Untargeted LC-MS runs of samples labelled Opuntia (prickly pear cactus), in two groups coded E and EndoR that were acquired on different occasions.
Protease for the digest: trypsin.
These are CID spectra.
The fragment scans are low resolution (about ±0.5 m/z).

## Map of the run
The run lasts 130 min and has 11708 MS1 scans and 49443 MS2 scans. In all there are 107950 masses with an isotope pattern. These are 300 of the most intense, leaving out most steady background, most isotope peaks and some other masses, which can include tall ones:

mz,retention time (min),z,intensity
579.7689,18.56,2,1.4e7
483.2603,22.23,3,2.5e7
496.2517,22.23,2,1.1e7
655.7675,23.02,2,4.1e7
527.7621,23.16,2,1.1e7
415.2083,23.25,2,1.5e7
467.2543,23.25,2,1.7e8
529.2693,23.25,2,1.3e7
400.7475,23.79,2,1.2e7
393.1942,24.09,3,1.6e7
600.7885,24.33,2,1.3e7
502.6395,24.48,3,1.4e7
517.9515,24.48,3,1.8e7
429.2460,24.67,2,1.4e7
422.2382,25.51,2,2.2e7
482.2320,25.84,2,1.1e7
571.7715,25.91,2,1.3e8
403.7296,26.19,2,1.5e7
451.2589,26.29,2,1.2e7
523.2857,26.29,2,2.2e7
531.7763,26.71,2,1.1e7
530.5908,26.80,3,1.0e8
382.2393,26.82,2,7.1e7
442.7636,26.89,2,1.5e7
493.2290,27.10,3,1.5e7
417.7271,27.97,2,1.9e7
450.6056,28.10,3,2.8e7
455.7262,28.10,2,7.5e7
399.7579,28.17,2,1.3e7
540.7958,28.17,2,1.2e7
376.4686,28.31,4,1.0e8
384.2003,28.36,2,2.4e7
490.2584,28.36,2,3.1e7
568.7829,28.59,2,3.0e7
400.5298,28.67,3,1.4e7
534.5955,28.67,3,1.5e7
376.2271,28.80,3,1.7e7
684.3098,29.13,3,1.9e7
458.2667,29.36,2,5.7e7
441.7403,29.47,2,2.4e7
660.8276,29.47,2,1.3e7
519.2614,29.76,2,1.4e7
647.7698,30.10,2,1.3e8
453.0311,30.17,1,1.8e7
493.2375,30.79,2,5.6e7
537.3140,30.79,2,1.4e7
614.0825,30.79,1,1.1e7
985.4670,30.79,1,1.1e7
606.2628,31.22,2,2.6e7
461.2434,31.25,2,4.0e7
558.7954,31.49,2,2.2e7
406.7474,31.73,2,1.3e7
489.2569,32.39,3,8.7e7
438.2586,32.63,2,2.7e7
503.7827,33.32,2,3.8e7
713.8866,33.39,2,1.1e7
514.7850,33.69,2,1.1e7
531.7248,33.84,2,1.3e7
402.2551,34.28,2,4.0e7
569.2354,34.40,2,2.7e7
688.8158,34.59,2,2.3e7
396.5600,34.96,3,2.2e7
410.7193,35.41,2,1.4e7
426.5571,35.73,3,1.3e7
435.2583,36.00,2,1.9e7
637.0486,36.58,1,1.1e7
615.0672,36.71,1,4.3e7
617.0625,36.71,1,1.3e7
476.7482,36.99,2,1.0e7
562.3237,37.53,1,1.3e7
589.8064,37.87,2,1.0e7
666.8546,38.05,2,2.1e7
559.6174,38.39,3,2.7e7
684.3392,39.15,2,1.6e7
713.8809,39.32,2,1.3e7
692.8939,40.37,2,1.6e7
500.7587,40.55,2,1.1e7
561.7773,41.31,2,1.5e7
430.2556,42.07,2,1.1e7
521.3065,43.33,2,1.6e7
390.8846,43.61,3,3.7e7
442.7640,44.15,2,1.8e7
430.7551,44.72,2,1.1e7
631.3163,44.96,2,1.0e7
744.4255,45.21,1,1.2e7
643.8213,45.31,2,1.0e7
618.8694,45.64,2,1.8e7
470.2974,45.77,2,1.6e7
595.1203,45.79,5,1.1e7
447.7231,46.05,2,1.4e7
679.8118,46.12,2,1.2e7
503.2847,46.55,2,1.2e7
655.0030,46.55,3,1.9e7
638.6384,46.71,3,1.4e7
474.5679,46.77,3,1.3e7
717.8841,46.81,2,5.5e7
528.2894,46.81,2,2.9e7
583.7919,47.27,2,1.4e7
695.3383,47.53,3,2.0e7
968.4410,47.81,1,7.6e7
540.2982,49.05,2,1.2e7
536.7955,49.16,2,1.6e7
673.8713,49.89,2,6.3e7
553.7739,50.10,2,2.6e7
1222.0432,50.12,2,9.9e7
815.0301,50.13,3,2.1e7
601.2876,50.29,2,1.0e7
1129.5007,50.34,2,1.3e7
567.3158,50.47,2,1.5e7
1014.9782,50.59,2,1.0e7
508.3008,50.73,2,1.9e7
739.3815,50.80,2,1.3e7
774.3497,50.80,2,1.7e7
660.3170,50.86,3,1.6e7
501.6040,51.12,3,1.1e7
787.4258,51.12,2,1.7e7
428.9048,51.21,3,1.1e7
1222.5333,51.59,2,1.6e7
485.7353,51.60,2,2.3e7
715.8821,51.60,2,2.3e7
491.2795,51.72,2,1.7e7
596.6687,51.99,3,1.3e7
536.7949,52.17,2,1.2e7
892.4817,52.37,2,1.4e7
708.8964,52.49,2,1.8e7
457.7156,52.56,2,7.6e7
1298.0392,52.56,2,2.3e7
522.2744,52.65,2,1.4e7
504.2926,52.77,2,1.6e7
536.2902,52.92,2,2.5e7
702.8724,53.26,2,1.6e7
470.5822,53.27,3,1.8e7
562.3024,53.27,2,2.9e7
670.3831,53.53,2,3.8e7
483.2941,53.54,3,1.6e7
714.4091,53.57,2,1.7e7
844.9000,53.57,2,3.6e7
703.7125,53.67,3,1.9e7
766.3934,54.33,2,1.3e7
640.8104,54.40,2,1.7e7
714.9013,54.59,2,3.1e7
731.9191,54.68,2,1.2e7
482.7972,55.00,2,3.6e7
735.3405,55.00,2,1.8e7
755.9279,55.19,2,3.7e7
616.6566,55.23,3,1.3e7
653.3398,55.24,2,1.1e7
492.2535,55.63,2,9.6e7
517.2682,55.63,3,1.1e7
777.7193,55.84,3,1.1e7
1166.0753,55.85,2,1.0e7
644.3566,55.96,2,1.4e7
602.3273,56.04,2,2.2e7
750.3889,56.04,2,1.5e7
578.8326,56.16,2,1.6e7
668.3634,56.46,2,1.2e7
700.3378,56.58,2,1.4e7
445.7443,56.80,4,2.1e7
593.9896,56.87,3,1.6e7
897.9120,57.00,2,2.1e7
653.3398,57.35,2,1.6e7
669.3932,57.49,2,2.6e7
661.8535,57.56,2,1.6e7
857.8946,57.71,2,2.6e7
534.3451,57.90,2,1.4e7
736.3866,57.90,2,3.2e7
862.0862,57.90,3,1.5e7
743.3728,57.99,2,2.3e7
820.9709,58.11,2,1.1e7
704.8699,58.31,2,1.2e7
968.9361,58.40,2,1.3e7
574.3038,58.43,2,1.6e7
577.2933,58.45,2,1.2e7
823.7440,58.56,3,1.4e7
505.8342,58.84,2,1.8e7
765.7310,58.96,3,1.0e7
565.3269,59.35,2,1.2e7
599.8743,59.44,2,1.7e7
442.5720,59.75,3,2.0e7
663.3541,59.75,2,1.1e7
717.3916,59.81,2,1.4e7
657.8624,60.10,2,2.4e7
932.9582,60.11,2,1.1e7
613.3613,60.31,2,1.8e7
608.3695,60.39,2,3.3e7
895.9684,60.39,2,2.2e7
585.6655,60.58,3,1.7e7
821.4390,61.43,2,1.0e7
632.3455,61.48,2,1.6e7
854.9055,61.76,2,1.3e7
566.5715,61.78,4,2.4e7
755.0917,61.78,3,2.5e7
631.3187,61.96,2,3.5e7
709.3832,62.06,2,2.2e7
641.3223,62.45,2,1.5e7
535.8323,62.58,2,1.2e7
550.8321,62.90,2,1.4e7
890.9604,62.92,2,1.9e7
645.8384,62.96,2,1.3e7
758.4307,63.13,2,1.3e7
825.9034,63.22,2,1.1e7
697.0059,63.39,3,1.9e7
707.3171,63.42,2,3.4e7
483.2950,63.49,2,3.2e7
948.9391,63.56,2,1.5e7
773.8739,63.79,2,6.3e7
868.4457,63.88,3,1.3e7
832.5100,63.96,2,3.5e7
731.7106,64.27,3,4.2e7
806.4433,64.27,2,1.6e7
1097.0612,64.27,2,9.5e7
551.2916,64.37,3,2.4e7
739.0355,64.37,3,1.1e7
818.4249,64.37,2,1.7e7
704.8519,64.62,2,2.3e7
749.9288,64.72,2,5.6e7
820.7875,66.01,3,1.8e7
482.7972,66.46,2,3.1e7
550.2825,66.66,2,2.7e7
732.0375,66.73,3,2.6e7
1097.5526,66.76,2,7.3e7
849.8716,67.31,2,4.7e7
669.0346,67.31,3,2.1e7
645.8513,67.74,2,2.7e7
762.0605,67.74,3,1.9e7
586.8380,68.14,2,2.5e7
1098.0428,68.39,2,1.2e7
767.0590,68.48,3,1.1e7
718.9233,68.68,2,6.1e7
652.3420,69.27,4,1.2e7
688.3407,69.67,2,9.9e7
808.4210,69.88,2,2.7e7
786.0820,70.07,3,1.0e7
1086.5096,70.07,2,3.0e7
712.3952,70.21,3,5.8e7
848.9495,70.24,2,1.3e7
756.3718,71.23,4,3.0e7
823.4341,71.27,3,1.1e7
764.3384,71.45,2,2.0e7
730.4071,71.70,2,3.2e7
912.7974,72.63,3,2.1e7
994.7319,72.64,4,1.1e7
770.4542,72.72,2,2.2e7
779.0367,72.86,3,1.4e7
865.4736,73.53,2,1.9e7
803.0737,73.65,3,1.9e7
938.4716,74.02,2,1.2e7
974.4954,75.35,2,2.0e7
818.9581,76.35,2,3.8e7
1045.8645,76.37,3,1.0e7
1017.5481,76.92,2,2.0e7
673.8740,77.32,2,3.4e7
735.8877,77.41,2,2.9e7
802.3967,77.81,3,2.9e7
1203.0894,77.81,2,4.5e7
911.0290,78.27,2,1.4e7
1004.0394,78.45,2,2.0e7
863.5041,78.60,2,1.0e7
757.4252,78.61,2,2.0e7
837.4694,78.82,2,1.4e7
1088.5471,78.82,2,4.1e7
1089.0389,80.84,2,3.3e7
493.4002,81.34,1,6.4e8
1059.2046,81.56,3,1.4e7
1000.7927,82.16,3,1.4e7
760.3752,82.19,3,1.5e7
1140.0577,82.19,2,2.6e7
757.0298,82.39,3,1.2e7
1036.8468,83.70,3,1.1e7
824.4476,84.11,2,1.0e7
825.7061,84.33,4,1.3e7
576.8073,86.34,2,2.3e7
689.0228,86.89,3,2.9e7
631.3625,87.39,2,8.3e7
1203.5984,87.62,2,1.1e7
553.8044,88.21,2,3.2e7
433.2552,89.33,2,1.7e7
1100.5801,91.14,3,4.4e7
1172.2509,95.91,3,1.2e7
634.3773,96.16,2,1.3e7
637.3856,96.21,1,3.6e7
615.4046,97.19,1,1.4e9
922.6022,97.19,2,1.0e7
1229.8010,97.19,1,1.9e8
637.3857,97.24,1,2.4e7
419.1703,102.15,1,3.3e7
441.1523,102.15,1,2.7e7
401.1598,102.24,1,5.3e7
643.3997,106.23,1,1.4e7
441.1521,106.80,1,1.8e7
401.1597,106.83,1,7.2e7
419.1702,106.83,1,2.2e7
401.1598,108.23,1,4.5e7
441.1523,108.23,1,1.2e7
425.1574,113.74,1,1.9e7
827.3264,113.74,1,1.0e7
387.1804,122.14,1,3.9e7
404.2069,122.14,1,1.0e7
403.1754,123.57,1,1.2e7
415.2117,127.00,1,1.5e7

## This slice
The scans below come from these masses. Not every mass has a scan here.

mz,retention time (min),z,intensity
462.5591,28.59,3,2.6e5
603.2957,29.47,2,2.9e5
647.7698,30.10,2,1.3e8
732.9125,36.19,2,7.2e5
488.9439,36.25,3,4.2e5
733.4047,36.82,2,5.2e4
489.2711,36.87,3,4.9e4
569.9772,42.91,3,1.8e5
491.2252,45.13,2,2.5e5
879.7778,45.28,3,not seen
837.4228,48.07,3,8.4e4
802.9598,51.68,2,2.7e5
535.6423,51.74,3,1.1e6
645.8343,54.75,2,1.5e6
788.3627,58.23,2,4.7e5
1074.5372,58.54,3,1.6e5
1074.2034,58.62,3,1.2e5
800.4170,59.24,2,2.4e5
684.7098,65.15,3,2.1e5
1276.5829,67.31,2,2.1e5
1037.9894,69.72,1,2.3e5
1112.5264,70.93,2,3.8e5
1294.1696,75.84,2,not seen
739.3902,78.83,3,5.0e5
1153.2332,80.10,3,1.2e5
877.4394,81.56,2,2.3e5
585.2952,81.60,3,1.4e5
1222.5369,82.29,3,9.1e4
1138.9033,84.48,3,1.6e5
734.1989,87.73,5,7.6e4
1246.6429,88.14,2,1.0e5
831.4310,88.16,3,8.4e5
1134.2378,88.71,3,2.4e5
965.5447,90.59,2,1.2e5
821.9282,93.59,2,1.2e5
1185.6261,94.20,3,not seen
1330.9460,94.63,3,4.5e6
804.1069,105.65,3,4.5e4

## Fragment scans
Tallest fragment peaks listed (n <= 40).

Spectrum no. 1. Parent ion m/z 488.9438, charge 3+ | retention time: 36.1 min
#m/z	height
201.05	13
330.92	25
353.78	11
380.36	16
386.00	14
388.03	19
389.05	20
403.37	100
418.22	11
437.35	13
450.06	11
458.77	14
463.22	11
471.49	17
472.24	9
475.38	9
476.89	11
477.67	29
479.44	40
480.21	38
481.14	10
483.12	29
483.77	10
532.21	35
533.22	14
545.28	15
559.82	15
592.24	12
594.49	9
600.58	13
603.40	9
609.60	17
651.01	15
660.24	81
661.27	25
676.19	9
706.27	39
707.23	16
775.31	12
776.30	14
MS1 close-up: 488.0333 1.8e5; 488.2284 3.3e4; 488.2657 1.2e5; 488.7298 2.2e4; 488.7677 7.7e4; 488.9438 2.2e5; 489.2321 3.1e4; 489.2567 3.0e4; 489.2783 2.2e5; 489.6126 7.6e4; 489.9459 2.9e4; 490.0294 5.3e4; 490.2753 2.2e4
Interpretation: HIVLENVQNASLK
Confidence in the match: 0.99
Runners-up: none
Explained peaks: 330.92 [y6++], 353.78 [b6++], 380.36 [y7++], 403.37 [b7++], 418.22 [y4], 437.35 [y8++], 463.22 [b4], 483.12 [parent-H2O+++], 532.21 [y5], 533.22 [y5 isotope], 559.82 [b10++], 592.24 [b5], 603.40 [b11++], 660.24 [y6], 661.27 [y6 isotope], 706.27 [b6], 707.23 [b6 isotope]

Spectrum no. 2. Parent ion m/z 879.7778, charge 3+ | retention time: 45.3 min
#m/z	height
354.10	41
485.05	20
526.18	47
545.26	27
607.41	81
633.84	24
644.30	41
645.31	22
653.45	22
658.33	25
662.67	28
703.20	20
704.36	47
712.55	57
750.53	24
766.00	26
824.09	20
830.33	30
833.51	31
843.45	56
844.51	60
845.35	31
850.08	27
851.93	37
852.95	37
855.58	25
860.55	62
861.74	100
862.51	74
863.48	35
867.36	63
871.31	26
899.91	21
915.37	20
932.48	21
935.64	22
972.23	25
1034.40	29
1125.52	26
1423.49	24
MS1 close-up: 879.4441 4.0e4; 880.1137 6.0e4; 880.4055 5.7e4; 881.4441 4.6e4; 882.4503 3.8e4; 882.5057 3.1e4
Interpretation: LEHSVAESVQQGGTPGSGAPSLLETGK as its M+1 isotope
Confidence in the match: 0.80
Runners-up: anything else (0.20)
Explained peaks: 607.41 [y13++], 703.20 [b14-H2O++], 712.55 [b14++], 766.00 [b7], 824.09 [b17-NH3++ or b17-H2O++], 852.95 [b8], 861.74 [b18++], 915.37 [y9], 935.64 [y20++], 972.23 [y10], 1423.49 [b14]

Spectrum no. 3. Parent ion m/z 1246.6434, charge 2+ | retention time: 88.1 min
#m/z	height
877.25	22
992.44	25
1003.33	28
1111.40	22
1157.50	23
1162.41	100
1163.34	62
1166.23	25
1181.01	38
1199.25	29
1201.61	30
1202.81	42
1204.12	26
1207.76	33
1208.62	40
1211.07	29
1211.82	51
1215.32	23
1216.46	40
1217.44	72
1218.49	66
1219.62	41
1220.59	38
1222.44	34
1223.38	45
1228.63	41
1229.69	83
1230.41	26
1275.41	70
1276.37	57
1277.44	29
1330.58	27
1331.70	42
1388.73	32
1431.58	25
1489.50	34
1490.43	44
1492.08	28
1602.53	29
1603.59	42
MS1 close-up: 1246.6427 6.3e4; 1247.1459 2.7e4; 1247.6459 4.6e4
Interpretation: YKELQDIITILGLDELSEEDR
Confidence in the match: 0.90
Runners-up: none
Explained peaks: 877.25 [y7], 992.44 [y8], 1003.33 [b8], 1162.41 [y10], 1163.34 [y10 isotope], 1217.44 [b10], 1218.49 [b10 isotope], 1275.41 [y11], 1276.37 [y11 isotope], 1330.58 [b11], 1388.73 [y12], 1489.50 [y13], 1602.53 [y14]

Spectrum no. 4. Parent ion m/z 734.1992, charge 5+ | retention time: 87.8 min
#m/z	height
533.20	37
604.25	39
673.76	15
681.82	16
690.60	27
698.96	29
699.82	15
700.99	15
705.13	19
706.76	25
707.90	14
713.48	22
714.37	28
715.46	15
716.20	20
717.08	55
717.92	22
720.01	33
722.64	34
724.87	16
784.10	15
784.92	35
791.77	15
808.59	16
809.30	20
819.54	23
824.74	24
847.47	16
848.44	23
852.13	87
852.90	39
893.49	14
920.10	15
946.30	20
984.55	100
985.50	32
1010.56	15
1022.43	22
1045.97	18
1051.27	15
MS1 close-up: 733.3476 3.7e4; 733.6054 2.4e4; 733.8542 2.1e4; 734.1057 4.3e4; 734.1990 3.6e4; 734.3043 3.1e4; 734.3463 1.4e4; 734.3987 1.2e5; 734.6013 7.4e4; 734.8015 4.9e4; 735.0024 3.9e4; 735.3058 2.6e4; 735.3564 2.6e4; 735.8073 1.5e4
Interpretation: VYIEQFEPDASKHELDAQVALKPLIDLALSVSK
Confidence in the match: 0.90
Runners-up: none
Explained peaks: 533.20 [y5], 604.25 [y6], 698.96 [y13++], 717.08 [y7], 717.92 [y7 isotope], 784.10 [y15++], 848.44 [y16++], 1051.27 [b18++]

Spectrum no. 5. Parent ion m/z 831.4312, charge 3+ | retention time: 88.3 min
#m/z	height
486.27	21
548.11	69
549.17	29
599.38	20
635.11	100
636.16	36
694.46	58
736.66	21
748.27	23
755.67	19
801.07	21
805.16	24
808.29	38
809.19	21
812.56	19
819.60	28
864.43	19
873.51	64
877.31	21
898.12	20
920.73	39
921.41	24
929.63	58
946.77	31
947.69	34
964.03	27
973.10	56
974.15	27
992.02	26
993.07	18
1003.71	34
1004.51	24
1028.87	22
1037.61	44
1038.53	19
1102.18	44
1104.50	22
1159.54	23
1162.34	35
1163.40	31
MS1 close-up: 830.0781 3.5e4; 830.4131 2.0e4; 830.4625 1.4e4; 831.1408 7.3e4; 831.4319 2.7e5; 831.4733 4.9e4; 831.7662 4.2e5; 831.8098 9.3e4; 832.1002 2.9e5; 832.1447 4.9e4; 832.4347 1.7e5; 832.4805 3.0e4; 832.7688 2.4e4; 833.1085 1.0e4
Interpretation: YKELQDIITILGLDELSEEDR
Confidence in the match: 0.99
Runners-up: none
Explained peaks: 548.11 [y4], 549.17 [y4 isotope], 635.11 [y5], 636.16 [y5 isotope], 694.46 [b12++], 748.27 [y6], 808.29 [b14++], 877.31 [y7], 929.63 [b16++], 964.03 [b17-H2O++], 973.10 [b17++], 1037.61 [b18++], 1102.18 [b19++], 1104.50 [b9], 1159.54 [b20++], 1162.34 [y10], 1163.40 [y10 isotope]

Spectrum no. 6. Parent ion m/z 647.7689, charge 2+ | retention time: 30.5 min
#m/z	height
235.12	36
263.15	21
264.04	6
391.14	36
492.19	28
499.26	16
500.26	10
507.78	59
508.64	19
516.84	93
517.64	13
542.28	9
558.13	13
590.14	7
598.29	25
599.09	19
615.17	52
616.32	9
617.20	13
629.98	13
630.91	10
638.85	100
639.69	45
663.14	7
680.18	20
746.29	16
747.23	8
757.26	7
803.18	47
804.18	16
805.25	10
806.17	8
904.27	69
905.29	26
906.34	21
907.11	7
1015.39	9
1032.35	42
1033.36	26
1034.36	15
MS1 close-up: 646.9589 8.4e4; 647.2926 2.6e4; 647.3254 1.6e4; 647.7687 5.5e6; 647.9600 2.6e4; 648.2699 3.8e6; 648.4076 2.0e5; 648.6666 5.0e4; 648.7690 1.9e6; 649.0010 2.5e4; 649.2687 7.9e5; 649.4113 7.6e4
Interpretation: no peptide assigned

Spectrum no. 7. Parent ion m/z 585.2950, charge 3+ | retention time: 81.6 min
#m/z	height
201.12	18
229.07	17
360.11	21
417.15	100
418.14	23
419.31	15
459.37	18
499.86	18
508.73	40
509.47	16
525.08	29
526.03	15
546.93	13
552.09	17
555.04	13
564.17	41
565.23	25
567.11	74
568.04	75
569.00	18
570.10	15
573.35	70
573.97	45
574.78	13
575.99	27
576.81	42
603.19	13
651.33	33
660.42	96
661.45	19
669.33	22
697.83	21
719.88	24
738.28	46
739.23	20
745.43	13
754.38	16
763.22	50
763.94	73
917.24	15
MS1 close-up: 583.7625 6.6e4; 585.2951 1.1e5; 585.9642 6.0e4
Interpretation: DLSSSLSQVVSSFGANR
Confidence in the match: 0.99
Runners-up: none
Explained peaks: 201.12 [a2], 229.07 [b2], 360.11 [y3], 417.15 [y4], 418.14 [y4 isotope], 459.37 [b9++], 499.86 [b10-H2O++], 508.73 [b10++], 552.09 [b11++], 564.17 [y5], 603.19 [b6], 651.33 [y6], 660.42 [b13-H2O++], 669.33 [b13++], 697.83 [b14++], 719.88 [y14++], 738.28 [y7], 739.23 [y7 isotope], 754.38 [y15-H2O++], 763.22 [y15++]

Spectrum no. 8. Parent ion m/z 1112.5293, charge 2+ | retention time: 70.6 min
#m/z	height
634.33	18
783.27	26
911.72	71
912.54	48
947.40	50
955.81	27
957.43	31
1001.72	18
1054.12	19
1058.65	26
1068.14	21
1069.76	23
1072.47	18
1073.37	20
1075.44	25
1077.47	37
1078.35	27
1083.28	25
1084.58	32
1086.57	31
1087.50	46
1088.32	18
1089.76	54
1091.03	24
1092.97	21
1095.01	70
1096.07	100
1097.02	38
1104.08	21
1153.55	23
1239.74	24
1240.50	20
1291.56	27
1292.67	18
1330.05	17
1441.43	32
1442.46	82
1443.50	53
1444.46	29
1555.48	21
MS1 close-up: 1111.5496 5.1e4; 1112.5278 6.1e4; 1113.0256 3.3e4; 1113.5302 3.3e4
Interpretation: LSDSPGLIN(deam)SSPYEEGWMIK
Confidence in the match: 0.50
Runners-up: anything else (0.50)
Explained peaks: 634.33 [y5], 783.27 [b8], 911.72 [y16++], 1072.47 [b11], 1441.43 [y12]

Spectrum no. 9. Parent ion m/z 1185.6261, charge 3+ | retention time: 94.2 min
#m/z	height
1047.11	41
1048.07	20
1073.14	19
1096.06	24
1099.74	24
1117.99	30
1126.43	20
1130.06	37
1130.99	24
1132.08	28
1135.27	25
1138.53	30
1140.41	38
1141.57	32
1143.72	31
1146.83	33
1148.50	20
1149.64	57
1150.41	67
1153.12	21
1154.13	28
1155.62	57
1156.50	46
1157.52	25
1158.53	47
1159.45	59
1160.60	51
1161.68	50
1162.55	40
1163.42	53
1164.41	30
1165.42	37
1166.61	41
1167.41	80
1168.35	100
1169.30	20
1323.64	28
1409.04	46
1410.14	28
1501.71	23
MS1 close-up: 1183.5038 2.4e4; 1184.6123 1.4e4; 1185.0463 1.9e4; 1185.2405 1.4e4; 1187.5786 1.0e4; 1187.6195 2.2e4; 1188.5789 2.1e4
Interpretation: unknown

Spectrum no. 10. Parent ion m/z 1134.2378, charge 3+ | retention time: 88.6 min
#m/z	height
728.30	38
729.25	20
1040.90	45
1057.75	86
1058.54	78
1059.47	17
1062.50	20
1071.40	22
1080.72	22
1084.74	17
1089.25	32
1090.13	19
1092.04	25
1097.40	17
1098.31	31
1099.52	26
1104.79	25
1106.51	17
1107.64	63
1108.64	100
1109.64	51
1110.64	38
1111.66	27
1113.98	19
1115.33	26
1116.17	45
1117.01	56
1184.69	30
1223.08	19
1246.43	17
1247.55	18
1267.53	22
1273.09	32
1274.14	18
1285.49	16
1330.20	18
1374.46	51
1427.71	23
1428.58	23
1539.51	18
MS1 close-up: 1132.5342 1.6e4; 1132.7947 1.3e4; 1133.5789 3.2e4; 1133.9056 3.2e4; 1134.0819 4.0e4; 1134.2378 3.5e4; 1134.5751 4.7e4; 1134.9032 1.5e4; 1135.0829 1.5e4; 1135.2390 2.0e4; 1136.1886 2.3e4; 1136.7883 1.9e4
Interpretation: IEMTAPVITEVTPSDGPLC(cam)QSSFVVSFYVPK as its M+2 isotope
Confidence in the match: 0.60
Runners-up: anything else (0.40)
Explained peaks: 1057.75 [y19++], 1113.98 [b21++], 1184.69 [b11], 1267.53 [b12-H2O], 1273.09 [y23++], 1285.49 [b12], 1330.20 [b25++], 1427.71 [y26++]

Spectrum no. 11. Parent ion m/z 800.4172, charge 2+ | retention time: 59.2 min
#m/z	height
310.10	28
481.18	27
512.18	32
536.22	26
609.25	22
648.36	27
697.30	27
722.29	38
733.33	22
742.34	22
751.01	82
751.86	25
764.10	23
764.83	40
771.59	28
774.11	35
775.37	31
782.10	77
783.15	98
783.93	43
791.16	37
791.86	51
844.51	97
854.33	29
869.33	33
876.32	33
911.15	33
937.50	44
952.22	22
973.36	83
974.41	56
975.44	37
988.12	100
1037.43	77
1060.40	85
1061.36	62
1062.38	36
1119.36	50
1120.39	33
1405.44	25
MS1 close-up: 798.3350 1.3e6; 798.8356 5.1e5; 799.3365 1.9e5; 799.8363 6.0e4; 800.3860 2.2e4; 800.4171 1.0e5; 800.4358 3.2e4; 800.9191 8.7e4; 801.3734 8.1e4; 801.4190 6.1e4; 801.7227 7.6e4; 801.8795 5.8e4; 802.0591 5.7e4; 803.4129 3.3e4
Interpretation: VPETLSPEVLEQMK
Confidence in the match: 0.90
Runners-up: none
Explained peaks: 609.25 [b6-H2O], 648.36 [y5], 751.01 [y13++], 791.16 [parent-H2O++], 876.32 [y7], 952.22 [b9], 973.36 [y8], 974.41 [y8 isotope], 1060.40 [y9], 1061.36 [y9 isotope]

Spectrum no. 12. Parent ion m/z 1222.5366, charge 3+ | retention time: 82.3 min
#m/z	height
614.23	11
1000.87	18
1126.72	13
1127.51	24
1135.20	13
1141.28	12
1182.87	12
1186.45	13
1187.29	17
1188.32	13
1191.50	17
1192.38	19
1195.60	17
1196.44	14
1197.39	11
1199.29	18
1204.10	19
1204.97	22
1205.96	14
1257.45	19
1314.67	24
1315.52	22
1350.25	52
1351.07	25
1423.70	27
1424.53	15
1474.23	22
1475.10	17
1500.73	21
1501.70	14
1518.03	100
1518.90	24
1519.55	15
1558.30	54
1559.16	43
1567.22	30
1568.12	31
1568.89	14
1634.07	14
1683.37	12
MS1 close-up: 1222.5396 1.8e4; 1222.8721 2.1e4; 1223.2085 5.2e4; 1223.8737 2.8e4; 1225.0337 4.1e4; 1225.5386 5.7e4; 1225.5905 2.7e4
Interpretation: ATGATMVSTFADMEGEETFDSSFLGHADEVVEER
Confidence in the match: 0.90
Runners-up: none
Explained peaks: 614.23 [b7-H2O or y5-NH3], 1191.50 [y21++], 1257.45 [y22++], 1314.67 [y23++], 1350.25 [y24++], 1423.70 [y25++], 1474.23 [y26++], 1518.03 [y27++ or b29++], 1558.30 [y28-H2O++], 1567.22 [y28++], 1683.37 [y30++]

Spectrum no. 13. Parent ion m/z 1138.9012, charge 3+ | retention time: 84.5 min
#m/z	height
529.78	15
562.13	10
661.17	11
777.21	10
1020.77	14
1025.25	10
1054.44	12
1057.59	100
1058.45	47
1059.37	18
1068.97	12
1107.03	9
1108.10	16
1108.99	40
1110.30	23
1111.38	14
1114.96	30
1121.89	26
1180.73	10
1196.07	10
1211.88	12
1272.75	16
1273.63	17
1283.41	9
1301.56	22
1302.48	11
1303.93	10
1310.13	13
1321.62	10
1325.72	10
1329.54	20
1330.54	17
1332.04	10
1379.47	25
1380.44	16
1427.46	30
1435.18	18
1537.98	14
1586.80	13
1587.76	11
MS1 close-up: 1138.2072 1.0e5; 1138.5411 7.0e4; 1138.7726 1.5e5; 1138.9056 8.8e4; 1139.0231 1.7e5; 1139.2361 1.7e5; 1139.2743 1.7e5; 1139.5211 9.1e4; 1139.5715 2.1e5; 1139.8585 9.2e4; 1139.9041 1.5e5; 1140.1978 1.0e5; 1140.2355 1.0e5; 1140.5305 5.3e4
Interpretation: IEM(ox)TAPVITEVTPSDGPLC(cam)QSSFVVSFYVPK
Confidence in the match: 0.60
Runners-up: anything else (0.40)
Explained peaks: 562.13 [b5], 1057.59 [y19++], 1108.10 [y20++], 1121.89 [b21++], 1272.75 [y23++], 1273.63 [a12], 1301.56 [b12], 1302.48 [b12 isotope], 1329.54 [y24++ or b25-H2O++], 1427.46 [y26++]

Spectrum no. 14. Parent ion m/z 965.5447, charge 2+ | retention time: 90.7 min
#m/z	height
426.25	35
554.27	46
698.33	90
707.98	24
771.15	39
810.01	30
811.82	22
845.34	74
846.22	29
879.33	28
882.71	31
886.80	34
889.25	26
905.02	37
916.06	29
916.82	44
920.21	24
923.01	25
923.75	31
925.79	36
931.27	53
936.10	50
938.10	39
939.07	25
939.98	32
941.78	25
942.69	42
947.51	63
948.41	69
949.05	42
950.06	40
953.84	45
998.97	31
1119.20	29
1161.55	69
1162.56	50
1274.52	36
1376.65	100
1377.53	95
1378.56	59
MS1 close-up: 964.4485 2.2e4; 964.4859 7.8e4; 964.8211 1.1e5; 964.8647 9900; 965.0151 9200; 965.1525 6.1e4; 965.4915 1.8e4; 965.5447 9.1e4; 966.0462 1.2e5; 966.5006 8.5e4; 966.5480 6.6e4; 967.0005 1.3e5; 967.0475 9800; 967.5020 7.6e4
Interpretation: AGLALQPIATALFANSPFK
Confidence in the match: 0.90
Runners-up: none
Explained peaks: 426.25 [b5], 554.27 [b6], 1376.65 [y13], 1377.53 [y13 isotope]

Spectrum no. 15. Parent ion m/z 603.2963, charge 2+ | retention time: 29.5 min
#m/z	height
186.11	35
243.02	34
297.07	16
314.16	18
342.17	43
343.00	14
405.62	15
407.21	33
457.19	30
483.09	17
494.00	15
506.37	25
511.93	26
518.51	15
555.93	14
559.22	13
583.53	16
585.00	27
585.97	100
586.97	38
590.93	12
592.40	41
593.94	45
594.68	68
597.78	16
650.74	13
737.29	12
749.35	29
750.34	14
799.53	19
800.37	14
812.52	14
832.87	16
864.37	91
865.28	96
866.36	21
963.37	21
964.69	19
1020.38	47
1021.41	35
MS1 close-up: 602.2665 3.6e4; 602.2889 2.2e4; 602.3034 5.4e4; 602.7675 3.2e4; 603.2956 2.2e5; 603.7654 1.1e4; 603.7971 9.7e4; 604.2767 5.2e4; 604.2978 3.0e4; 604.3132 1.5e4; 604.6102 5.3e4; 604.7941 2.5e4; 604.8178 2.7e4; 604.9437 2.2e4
Interpretation: NAGVN(deam)GSVVMEK
Confidence in the match: 0.98
Runners-up: none
Explained peaks: 186.11 [b2], 243.02 [b3], 314.16 [a4], 342.17 [b4], 407.21 [y3], 457.19 [b5], 506.37 [y4], 594.68 [parent-H2O++], 749.35 [y7], 750.34 [y7 isotope], 799.53 [b9], 864.37 [y8], 963.37 [y9], 1020.38 [y10], 1021.41 [y10 isotope]

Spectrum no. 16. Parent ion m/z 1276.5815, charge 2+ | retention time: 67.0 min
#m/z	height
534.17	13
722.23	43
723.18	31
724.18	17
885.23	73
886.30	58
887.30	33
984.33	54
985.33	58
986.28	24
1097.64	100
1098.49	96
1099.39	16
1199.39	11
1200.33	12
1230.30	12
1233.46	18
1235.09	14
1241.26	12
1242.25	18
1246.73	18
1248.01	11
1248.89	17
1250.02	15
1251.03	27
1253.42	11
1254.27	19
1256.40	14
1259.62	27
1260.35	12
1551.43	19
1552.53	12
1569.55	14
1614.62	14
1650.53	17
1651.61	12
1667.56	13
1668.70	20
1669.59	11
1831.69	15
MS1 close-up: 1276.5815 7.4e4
Interpretation: FATFIASSNGNDETIVYGMAQC(cam)R
Confidence in the match: 0.60
Runners-up: anything else (0.40)
Explained peaks: 534.17 [y4], 722.23 [y6], 885.23 [y7], 984.33 [y8], 1097.64 [y9], 1667.56 [b16]

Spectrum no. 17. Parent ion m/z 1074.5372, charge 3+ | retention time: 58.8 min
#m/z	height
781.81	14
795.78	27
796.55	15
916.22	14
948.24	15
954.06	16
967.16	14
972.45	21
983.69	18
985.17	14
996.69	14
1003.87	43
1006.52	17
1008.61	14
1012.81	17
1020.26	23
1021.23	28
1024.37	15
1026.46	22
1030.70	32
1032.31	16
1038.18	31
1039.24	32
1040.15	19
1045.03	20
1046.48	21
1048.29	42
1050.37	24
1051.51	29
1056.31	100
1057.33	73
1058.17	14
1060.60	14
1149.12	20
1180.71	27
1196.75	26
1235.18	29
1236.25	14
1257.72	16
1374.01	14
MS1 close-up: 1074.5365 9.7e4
Interpretation: VIYVMTHDSIGLGEDGPTHQPIEHLASFR as its M+2 isotope
Confidence in the match: 0.25
Runners-up: VIYVMTHDSIGLGEDGPTHQPIEHIASFR as its M+2 isotope (0.10); anything else (0.65)
Leucine and isoleucine cannot be told apart here.
Explained peaks for the leading candidate: 795.78 [y14++], 972.45 [y8], 1030.70 [y19++], 1046.48 [b9], 1051.51 [y9-H2O]

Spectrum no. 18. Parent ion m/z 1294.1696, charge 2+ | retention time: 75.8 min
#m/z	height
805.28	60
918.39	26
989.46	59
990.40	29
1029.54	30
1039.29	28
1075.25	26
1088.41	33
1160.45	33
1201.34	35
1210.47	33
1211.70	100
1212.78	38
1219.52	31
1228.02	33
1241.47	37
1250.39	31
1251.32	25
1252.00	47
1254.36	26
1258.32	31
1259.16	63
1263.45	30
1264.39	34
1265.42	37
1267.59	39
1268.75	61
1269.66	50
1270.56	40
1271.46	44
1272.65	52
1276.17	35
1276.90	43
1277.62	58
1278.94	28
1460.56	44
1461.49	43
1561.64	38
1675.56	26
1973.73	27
Interpretation: LVDSLSPTVDGADSAAVAITTTDLVR
Confidence in the match: 0.60
Runners-up: anything else (0.40)
Explained peaks: 805.28 [y7], 918.39 [y8], 989.46 [y9], 990.40 [y9 isotope], 1088.41 [y10], 1675.56 [y17]

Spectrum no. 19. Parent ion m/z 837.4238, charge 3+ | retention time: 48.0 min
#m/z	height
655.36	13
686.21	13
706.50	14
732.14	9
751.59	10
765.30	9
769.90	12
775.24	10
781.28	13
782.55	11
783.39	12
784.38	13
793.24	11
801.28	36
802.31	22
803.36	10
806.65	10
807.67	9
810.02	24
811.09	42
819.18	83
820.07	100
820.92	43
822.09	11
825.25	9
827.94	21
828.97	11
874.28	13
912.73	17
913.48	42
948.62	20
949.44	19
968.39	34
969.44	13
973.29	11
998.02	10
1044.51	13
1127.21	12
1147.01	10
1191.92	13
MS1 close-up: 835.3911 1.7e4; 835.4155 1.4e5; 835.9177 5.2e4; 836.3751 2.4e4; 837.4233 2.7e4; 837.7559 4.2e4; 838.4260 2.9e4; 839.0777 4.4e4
Interpretation: KEEEVAPPAEEEKAVVEEAVEAK
Confidence in the match: 0.99
Runners-up: none
Explained peaks: 686.21 [b6], 765.30 [b7-H2O or b21+++], 775.24 [y7], 783.39 [b7], 810.02 [b15-H2O++], 819.18 [b15++], 874.28 [y8], 948.62 [y18++], 973.29 [y9], 1044.51 [y10], 1127.21 [y21++], 1147.01 [b21++]

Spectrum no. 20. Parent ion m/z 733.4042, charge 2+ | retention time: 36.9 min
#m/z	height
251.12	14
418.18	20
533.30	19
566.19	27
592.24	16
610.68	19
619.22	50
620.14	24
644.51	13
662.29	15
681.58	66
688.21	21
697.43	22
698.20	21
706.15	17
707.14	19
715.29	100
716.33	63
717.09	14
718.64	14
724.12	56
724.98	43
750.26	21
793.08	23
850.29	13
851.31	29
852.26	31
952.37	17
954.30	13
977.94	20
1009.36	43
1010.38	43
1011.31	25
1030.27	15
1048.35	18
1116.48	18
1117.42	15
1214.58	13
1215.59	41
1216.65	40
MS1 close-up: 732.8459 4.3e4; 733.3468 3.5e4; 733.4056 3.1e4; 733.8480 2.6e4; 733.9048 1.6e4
Interpretation: HIVLENVQN(deam)ASLK
Confidence in the match: 0.45
Runners-up: anything else (0.55)
Explained peaks: 251.12 [b2], 418.18 [y4], 533.30 [y5], 592.24 [b5], 688.21 [b6-H2O], 706.15 [b6], 724.12 [parent-H2O++], 1048.35 [b9], 1116.48 [y10], 1117.42 [y10 isotope], 1215.59 [y11]

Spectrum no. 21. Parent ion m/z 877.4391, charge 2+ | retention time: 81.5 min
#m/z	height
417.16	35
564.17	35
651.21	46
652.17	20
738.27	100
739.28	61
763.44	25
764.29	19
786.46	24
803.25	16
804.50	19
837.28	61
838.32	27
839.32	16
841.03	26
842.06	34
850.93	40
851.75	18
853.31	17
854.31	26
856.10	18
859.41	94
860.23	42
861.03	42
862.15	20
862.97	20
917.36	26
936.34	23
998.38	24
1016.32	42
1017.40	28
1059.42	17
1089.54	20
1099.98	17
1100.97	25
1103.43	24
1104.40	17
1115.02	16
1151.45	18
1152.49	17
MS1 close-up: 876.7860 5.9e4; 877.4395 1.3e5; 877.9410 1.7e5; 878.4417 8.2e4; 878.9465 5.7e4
Same neutral mass as scan 7, in a different charge state and at about the same time. Recurring here: scan 7's y4, y5, y6, y7 and y15++.
Interpretation: DLSSSLSQVVSSFGANR
Confidence in the match: 0.99
Runners-up: none
Explained peaks: 417.16 [y4], 564.17 [y5], 651.21 [y6], 652.17 [y6 isotope], 738.27 [y7], 739.28 [y7 isotope], 763.44 [y15++], 837.28 [y8], 838.32 [y8 isotope], 917.36 [b9], 936.34 [y9], 998.38 [b10-H2O], 1016.32 [b10], 1017.40 [b10 isotope], 1103.43 [b11], 1104.40 [b11 isotope], 1151.45 [y11], 1152.49 [y11 isotope]

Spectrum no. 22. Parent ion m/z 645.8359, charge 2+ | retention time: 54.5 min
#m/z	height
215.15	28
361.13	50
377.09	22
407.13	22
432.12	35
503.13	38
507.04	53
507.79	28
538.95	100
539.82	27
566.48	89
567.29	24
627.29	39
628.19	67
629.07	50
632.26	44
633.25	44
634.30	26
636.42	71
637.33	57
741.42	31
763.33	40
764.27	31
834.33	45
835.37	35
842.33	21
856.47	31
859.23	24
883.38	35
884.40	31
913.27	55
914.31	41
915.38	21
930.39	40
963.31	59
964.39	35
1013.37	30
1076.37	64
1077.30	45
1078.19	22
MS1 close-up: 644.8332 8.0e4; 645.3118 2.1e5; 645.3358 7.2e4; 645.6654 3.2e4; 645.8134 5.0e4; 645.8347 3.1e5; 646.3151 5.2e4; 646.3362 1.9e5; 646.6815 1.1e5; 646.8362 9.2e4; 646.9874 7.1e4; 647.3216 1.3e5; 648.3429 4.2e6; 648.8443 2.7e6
Interpretation: TLIEAMEAADVK
Confidence in the match: 0.99
Runners-up: none
Explained peaks: 215.15 [b2], 361.13 [y3], 432.12 [y4], 503.13 [y5], 538.95 [y10++], 632.26 [y6], 763.33 [y7], 834.33 [y8], 842.33 [b8-NH3], 859.23 [b8], 930.39 [b9], 963.31 [y9], 964.39 [y9 isotope], 1076.37 [y10], 1077.30 [y10 isotope]

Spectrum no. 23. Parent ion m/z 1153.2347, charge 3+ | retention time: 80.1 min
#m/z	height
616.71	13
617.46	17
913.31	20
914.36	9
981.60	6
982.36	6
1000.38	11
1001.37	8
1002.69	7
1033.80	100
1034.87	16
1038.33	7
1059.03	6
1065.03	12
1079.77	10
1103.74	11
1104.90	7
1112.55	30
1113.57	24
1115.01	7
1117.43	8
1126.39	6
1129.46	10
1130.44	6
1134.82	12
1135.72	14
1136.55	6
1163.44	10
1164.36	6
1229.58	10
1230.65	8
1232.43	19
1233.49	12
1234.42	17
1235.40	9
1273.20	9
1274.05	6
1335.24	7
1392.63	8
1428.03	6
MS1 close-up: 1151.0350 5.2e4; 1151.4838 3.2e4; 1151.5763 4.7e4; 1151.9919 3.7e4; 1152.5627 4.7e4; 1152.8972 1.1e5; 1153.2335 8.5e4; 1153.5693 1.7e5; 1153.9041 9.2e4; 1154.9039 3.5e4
Interpretation: FEVDLVEVC(cam)HPNNC(cam)NIGLLAYSPLGGGNLTGK
Confidence in the match: 0.60
Runners-up: anything else (0.40)
Explained peaks: 913.31 [y10 or b8-H2O], 1000.38 [y11], 1001.37 [y11 isotope], 1112.55 [b19++], 1163.44 [y12], 1164.36 [y12 isotope], 1229.58 [b21++], 1234.42 [y13], 1235.40 [y13 isotope], 1273.20 [b22++]

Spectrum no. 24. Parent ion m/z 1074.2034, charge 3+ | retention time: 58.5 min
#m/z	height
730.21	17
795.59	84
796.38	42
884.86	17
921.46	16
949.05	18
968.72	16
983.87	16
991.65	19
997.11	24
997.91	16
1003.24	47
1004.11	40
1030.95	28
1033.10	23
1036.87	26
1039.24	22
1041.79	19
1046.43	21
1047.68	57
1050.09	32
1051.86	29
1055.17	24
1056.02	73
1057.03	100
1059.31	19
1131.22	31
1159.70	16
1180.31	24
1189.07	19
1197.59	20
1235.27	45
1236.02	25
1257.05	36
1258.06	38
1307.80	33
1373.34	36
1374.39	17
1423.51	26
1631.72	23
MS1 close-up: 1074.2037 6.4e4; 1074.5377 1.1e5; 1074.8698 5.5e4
Interpretation: VIYVMTHDSIGLGEDGPTHQPIEHLASFR as its M+1 isotope
Confidence in the match: 0.65
Runners-up: VIYVMTHDSIGLGEDGPTHQPIEHIASFR as its M+1 isotope (0.25)
Leucine and isoleucine cannot be told apart here.
Explained peaks for the leading candidate: 730.21 [y6], 795.59 [y14++], 949.05 [y26+++], 1030.95 [y19++], 1046.43 [b9], 1131.22 [y21++], 1159.70 [b10], 1189.07 [y22++], 1197.59 [y10], 1257.05 [y23++], 1307.80 [y24++], 1373.34 [y25++]

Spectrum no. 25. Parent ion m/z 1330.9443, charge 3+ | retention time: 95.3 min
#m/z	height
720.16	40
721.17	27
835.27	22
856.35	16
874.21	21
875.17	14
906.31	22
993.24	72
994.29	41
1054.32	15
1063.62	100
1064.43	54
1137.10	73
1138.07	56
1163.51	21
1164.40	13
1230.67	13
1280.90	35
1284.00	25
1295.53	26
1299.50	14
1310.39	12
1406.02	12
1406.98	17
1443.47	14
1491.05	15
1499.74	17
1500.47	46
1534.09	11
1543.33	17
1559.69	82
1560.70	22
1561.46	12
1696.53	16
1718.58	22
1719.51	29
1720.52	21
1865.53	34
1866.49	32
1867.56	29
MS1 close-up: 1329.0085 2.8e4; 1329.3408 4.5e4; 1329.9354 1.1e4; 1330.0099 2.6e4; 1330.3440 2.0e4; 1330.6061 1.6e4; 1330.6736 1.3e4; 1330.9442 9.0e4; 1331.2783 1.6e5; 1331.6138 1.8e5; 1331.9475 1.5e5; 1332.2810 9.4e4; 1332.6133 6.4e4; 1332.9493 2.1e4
Interpretation: unidentified

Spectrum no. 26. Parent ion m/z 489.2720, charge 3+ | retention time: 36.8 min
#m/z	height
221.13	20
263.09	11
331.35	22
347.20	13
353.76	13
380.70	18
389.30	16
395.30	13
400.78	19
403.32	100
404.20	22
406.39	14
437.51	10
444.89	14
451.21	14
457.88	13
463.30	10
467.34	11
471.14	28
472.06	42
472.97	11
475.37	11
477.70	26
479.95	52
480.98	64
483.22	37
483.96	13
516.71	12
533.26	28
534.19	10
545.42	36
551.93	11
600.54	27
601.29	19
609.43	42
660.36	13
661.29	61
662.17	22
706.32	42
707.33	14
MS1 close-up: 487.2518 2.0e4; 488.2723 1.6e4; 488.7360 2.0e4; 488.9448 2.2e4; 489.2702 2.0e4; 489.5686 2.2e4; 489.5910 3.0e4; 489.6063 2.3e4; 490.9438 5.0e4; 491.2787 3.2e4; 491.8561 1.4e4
Compared with scan 1, this peptide measures about 0.98 Da heavier. Recurring here: that scan's b4, b6, b6++, b7++, y6++ and y7++.
Interpretation: HIVLENVQN(deam)ASLK
Confidence in the match: 0.95
Runners-up: none
Explained peaks: 331.35 [y6++], 347.20 [y3], 353.76 [b6++], 380.70 [y7++], 403.32 [b7++], 463.30 [b4], 467.34 [b8++], 483.22 [parent-H2O+++], 533.26 [y5], 534.19 [y5 isotope], 660.36 [b12++], 661.29 [y6], 662.17 [y6 isotope], 706.32 [b6], 707.33 [b6 isotope]

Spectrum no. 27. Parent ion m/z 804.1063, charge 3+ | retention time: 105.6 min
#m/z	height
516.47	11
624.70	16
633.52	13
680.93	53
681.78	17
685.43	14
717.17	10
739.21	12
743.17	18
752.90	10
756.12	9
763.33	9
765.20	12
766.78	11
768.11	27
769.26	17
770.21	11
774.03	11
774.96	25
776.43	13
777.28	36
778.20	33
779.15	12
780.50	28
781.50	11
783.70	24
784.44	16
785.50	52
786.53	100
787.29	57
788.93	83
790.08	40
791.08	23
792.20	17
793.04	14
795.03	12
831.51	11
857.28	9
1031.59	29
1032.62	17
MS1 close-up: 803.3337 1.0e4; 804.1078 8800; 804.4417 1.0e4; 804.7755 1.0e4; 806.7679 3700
Interpretation: none found

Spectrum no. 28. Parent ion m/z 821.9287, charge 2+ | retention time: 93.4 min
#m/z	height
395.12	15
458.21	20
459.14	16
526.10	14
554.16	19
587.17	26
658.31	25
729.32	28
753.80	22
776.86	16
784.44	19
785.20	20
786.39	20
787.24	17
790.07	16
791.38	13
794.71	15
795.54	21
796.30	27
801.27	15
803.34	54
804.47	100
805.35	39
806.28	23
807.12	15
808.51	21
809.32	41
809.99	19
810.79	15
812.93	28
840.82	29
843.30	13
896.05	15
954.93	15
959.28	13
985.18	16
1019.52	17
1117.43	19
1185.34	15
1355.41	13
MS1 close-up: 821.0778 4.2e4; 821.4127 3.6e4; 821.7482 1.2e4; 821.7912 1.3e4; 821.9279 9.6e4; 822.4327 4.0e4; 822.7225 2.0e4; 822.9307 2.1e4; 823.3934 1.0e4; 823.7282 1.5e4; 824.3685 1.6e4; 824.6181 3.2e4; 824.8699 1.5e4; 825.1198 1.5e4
Interpretation: (pyro)-QAVLMSATEAAEGLLR
Confidence in the match: 0.99
Runners-up: none
Explained peaks: 395.12 [b4], 458.21 [y4], 526.10 [b5], 587.17 [y5], 658.31 [y6], 729.32 [y7], 785.20 [b8], 812.93 [parent-H2O++], 959.28 [y9], 1117.43 [y11], 1185.34 [b12], 1355.41 [b14]

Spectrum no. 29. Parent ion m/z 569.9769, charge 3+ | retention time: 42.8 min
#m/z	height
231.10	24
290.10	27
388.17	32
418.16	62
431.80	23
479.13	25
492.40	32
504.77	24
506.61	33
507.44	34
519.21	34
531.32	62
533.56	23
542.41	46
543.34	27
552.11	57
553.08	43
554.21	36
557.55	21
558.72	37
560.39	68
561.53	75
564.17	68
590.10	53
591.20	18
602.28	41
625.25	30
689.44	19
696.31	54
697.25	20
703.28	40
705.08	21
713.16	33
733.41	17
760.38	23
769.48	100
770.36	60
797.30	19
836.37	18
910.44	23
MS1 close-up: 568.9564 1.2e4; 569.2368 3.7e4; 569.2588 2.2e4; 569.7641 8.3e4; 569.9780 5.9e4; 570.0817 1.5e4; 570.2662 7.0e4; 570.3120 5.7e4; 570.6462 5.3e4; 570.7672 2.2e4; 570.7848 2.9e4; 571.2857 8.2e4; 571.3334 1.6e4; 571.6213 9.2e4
Interpretation: AVLNKEEDIATYTIK
Confidence in the match: 0.50
Runners-up: anything else (0.50)
Explained peaks: 506.61 [b9++], 533.56 [b10-H2O++], 542.41 [b10++], 564.17 [parent-H2O+++], 625.25 [y5], 696.31 [y6], 697.25 [y6 isotope], 713.16 [y12++], 760.38 [y13-H2O++], 769.48 [y13++]

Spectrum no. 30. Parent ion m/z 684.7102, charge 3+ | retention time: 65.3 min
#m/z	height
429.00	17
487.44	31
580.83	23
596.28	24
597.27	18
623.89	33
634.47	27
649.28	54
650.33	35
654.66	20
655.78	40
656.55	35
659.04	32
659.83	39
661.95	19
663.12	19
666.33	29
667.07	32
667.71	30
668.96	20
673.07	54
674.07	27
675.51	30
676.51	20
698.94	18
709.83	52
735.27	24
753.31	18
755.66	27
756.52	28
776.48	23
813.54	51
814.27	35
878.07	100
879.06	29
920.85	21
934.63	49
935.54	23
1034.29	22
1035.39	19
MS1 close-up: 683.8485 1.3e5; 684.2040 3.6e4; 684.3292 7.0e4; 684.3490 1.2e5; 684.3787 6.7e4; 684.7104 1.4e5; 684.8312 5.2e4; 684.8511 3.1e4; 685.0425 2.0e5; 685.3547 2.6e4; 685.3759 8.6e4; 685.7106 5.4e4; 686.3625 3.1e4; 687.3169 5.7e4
Interpretation: unidentified

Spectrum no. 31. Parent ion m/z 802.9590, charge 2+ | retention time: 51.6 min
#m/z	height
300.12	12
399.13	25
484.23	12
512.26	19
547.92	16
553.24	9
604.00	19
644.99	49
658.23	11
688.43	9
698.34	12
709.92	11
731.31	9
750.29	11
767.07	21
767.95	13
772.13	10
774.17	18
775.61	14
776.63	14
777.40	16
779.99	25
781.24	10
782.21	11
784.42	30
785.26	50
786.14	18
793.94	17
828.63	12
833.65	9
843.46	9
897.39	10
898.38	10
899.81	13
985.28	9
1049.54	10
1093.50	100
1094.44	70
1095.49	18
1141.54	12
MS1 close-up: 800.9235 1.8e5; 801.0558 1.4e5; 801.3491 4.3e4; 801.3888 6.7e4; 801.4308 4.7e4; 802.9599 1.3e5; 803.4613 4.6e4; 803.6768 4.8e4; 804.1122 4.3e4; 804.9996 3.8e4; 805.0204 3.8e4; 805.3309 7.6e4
Interpretation: ADLVIPVGTVSGIHAR
Confidence in the match: 0.90
Runners-up: none
Explained peaks: 300.12 [b3], 399.13 [b4], 484.23 [a5], 512.26 [b5], 553.24 [y5], 604.00 [y12++], 709.92 [y14++], 793.94 [parent-H2O++], 897.39 [y9], 1093.50 [y11], 1094.44 [y11 isotope]

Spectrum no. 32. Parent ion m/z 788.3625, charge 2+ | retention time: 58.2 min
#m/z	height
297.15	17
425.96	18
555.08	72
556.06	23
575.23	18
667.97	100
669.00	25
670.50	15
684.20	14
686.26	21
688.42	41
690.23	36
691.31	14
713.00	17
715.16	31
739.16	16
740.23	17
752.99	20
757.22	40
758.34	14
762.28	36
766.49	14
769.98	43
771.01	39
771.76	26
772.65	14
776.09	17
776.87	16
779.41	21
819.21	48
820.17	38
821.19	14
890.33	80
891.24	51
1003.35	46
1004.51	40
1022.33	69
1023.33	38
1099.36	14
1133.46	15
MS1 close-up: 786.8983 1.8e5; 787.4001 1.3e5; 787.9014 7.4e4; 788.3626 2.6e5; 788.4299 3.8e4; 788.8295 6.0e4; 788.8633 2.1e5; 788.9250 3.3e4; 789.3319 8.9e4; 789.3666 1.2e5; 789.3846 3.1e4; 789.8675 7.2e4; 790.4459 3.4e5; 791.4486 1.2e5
Interpretation: EGQEELAEDWLEK
Confidence in the match: 0.90
Runners-up: none
Explained peaks: 297.15 [b3-H2O], 425.96 [b4-H2O], 555.08 [b5-H2O], 575.23 [y4], 686.26 [b6], 690.23 [y5], 691.31 [y5 isotope], 739.16 [b7-H2O], 740.23 [b7-NH3], 757.22 [b7], 758.34 [b7 isotope], 779.41 [parent-H2O++], 819.21 [y6], 890.33 [y7], 891.24 [y7 isotope], 1003.35 [y8]

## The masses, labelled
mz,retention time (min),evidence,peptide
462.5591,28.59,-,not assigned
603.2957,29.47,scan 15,NAGVN(deam)GSVVMEK
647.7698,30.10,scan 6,not assigned
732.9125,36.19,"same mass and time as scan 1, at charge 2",HIVLENVQNASLK
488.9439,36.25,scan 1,HIVLENVQNASLK
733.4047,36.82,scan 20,HIVLENVQN(deam)ASLK (only a guess)
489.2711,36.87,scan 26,HIVLENVQN(deam)ASLK
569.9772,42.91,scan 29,AVLNKEEDIATYTIK (uncertain)
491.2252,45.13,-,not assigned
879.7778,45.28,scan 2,LEHSVAESVQQGGTPGSGAPSLLETGK as its M+1 isotope (uncertain)
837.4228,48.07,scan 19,KEEEVAPPAEEEKAVVEEAVEAK
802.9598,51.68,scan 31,ADLVIPVGTVSGIHAR
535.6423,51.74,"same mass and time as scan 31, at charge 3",ADLVIPVGTVSGIHAR
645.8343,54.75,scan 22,TLIEAMEAADVK
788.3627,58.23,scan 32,EGQEELAEDWLEK
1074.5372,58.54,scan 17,VIYVMTHDSIGLGEDGPTHQPIEHLASFR as its M+2 isotope (only a guess)
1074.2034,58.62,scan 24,VIYVMTHDSIGLGEDGPTHQPIEHLASFR as its M+1 isotope (I or L uncertain)
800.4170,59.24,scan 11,VPETLSPEVLEQMK
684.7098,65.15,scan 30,not assigned
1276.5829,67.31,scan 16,FATFIASSNGNDETIVYGMAQC(cam)R (uncertain)
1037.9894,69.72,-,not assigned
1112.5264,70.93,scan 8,LSDSPGLIN(deam)SSPYEEGWMIK (uncertain)
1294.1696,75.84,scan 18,LVDSLSPTVDGADSAAVAITTTDLVR (uncertain)
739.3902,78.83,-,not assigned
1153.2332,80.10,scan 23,FEVDLVEVC(cam)HPNNC(cam)NIGLLAYSPLGGGNLTGK (uncertain)
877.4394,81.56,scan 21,DLSSSLSQVVSSFGANR
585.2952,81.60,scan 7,DLSSSLSQVVSSFGANR
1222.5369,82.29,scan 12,ATGATMVSTFADMEGEETFDSSFLGHADEVVEER
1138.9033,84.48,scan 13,IEM(ox)TAPVITEVTPSDGPLC(cam)QSSFVVSFYVPK (uncertain)
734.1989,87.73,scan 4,VYIEQFEPDASKHELDAQVALKPLIDLALSVSK
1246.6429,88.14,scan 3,YKELQDIITILGLDELSEEDR
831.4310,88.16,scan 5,YKELQDIITILGLDELSEEDR
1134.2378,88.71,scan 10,IEMTAPVITEVTPSDGPLC(cam)QSSFVVSFYVPK as its M+2 isotope (uncertain)
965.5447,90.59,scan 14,AGLALQPIATALFANSPFK
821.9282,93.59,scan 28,(pyro)-QAVLMSATEAAEGLLR
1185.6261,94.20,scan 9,not assigned
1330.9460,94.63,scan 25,not assigned
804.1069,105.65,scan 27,not assigned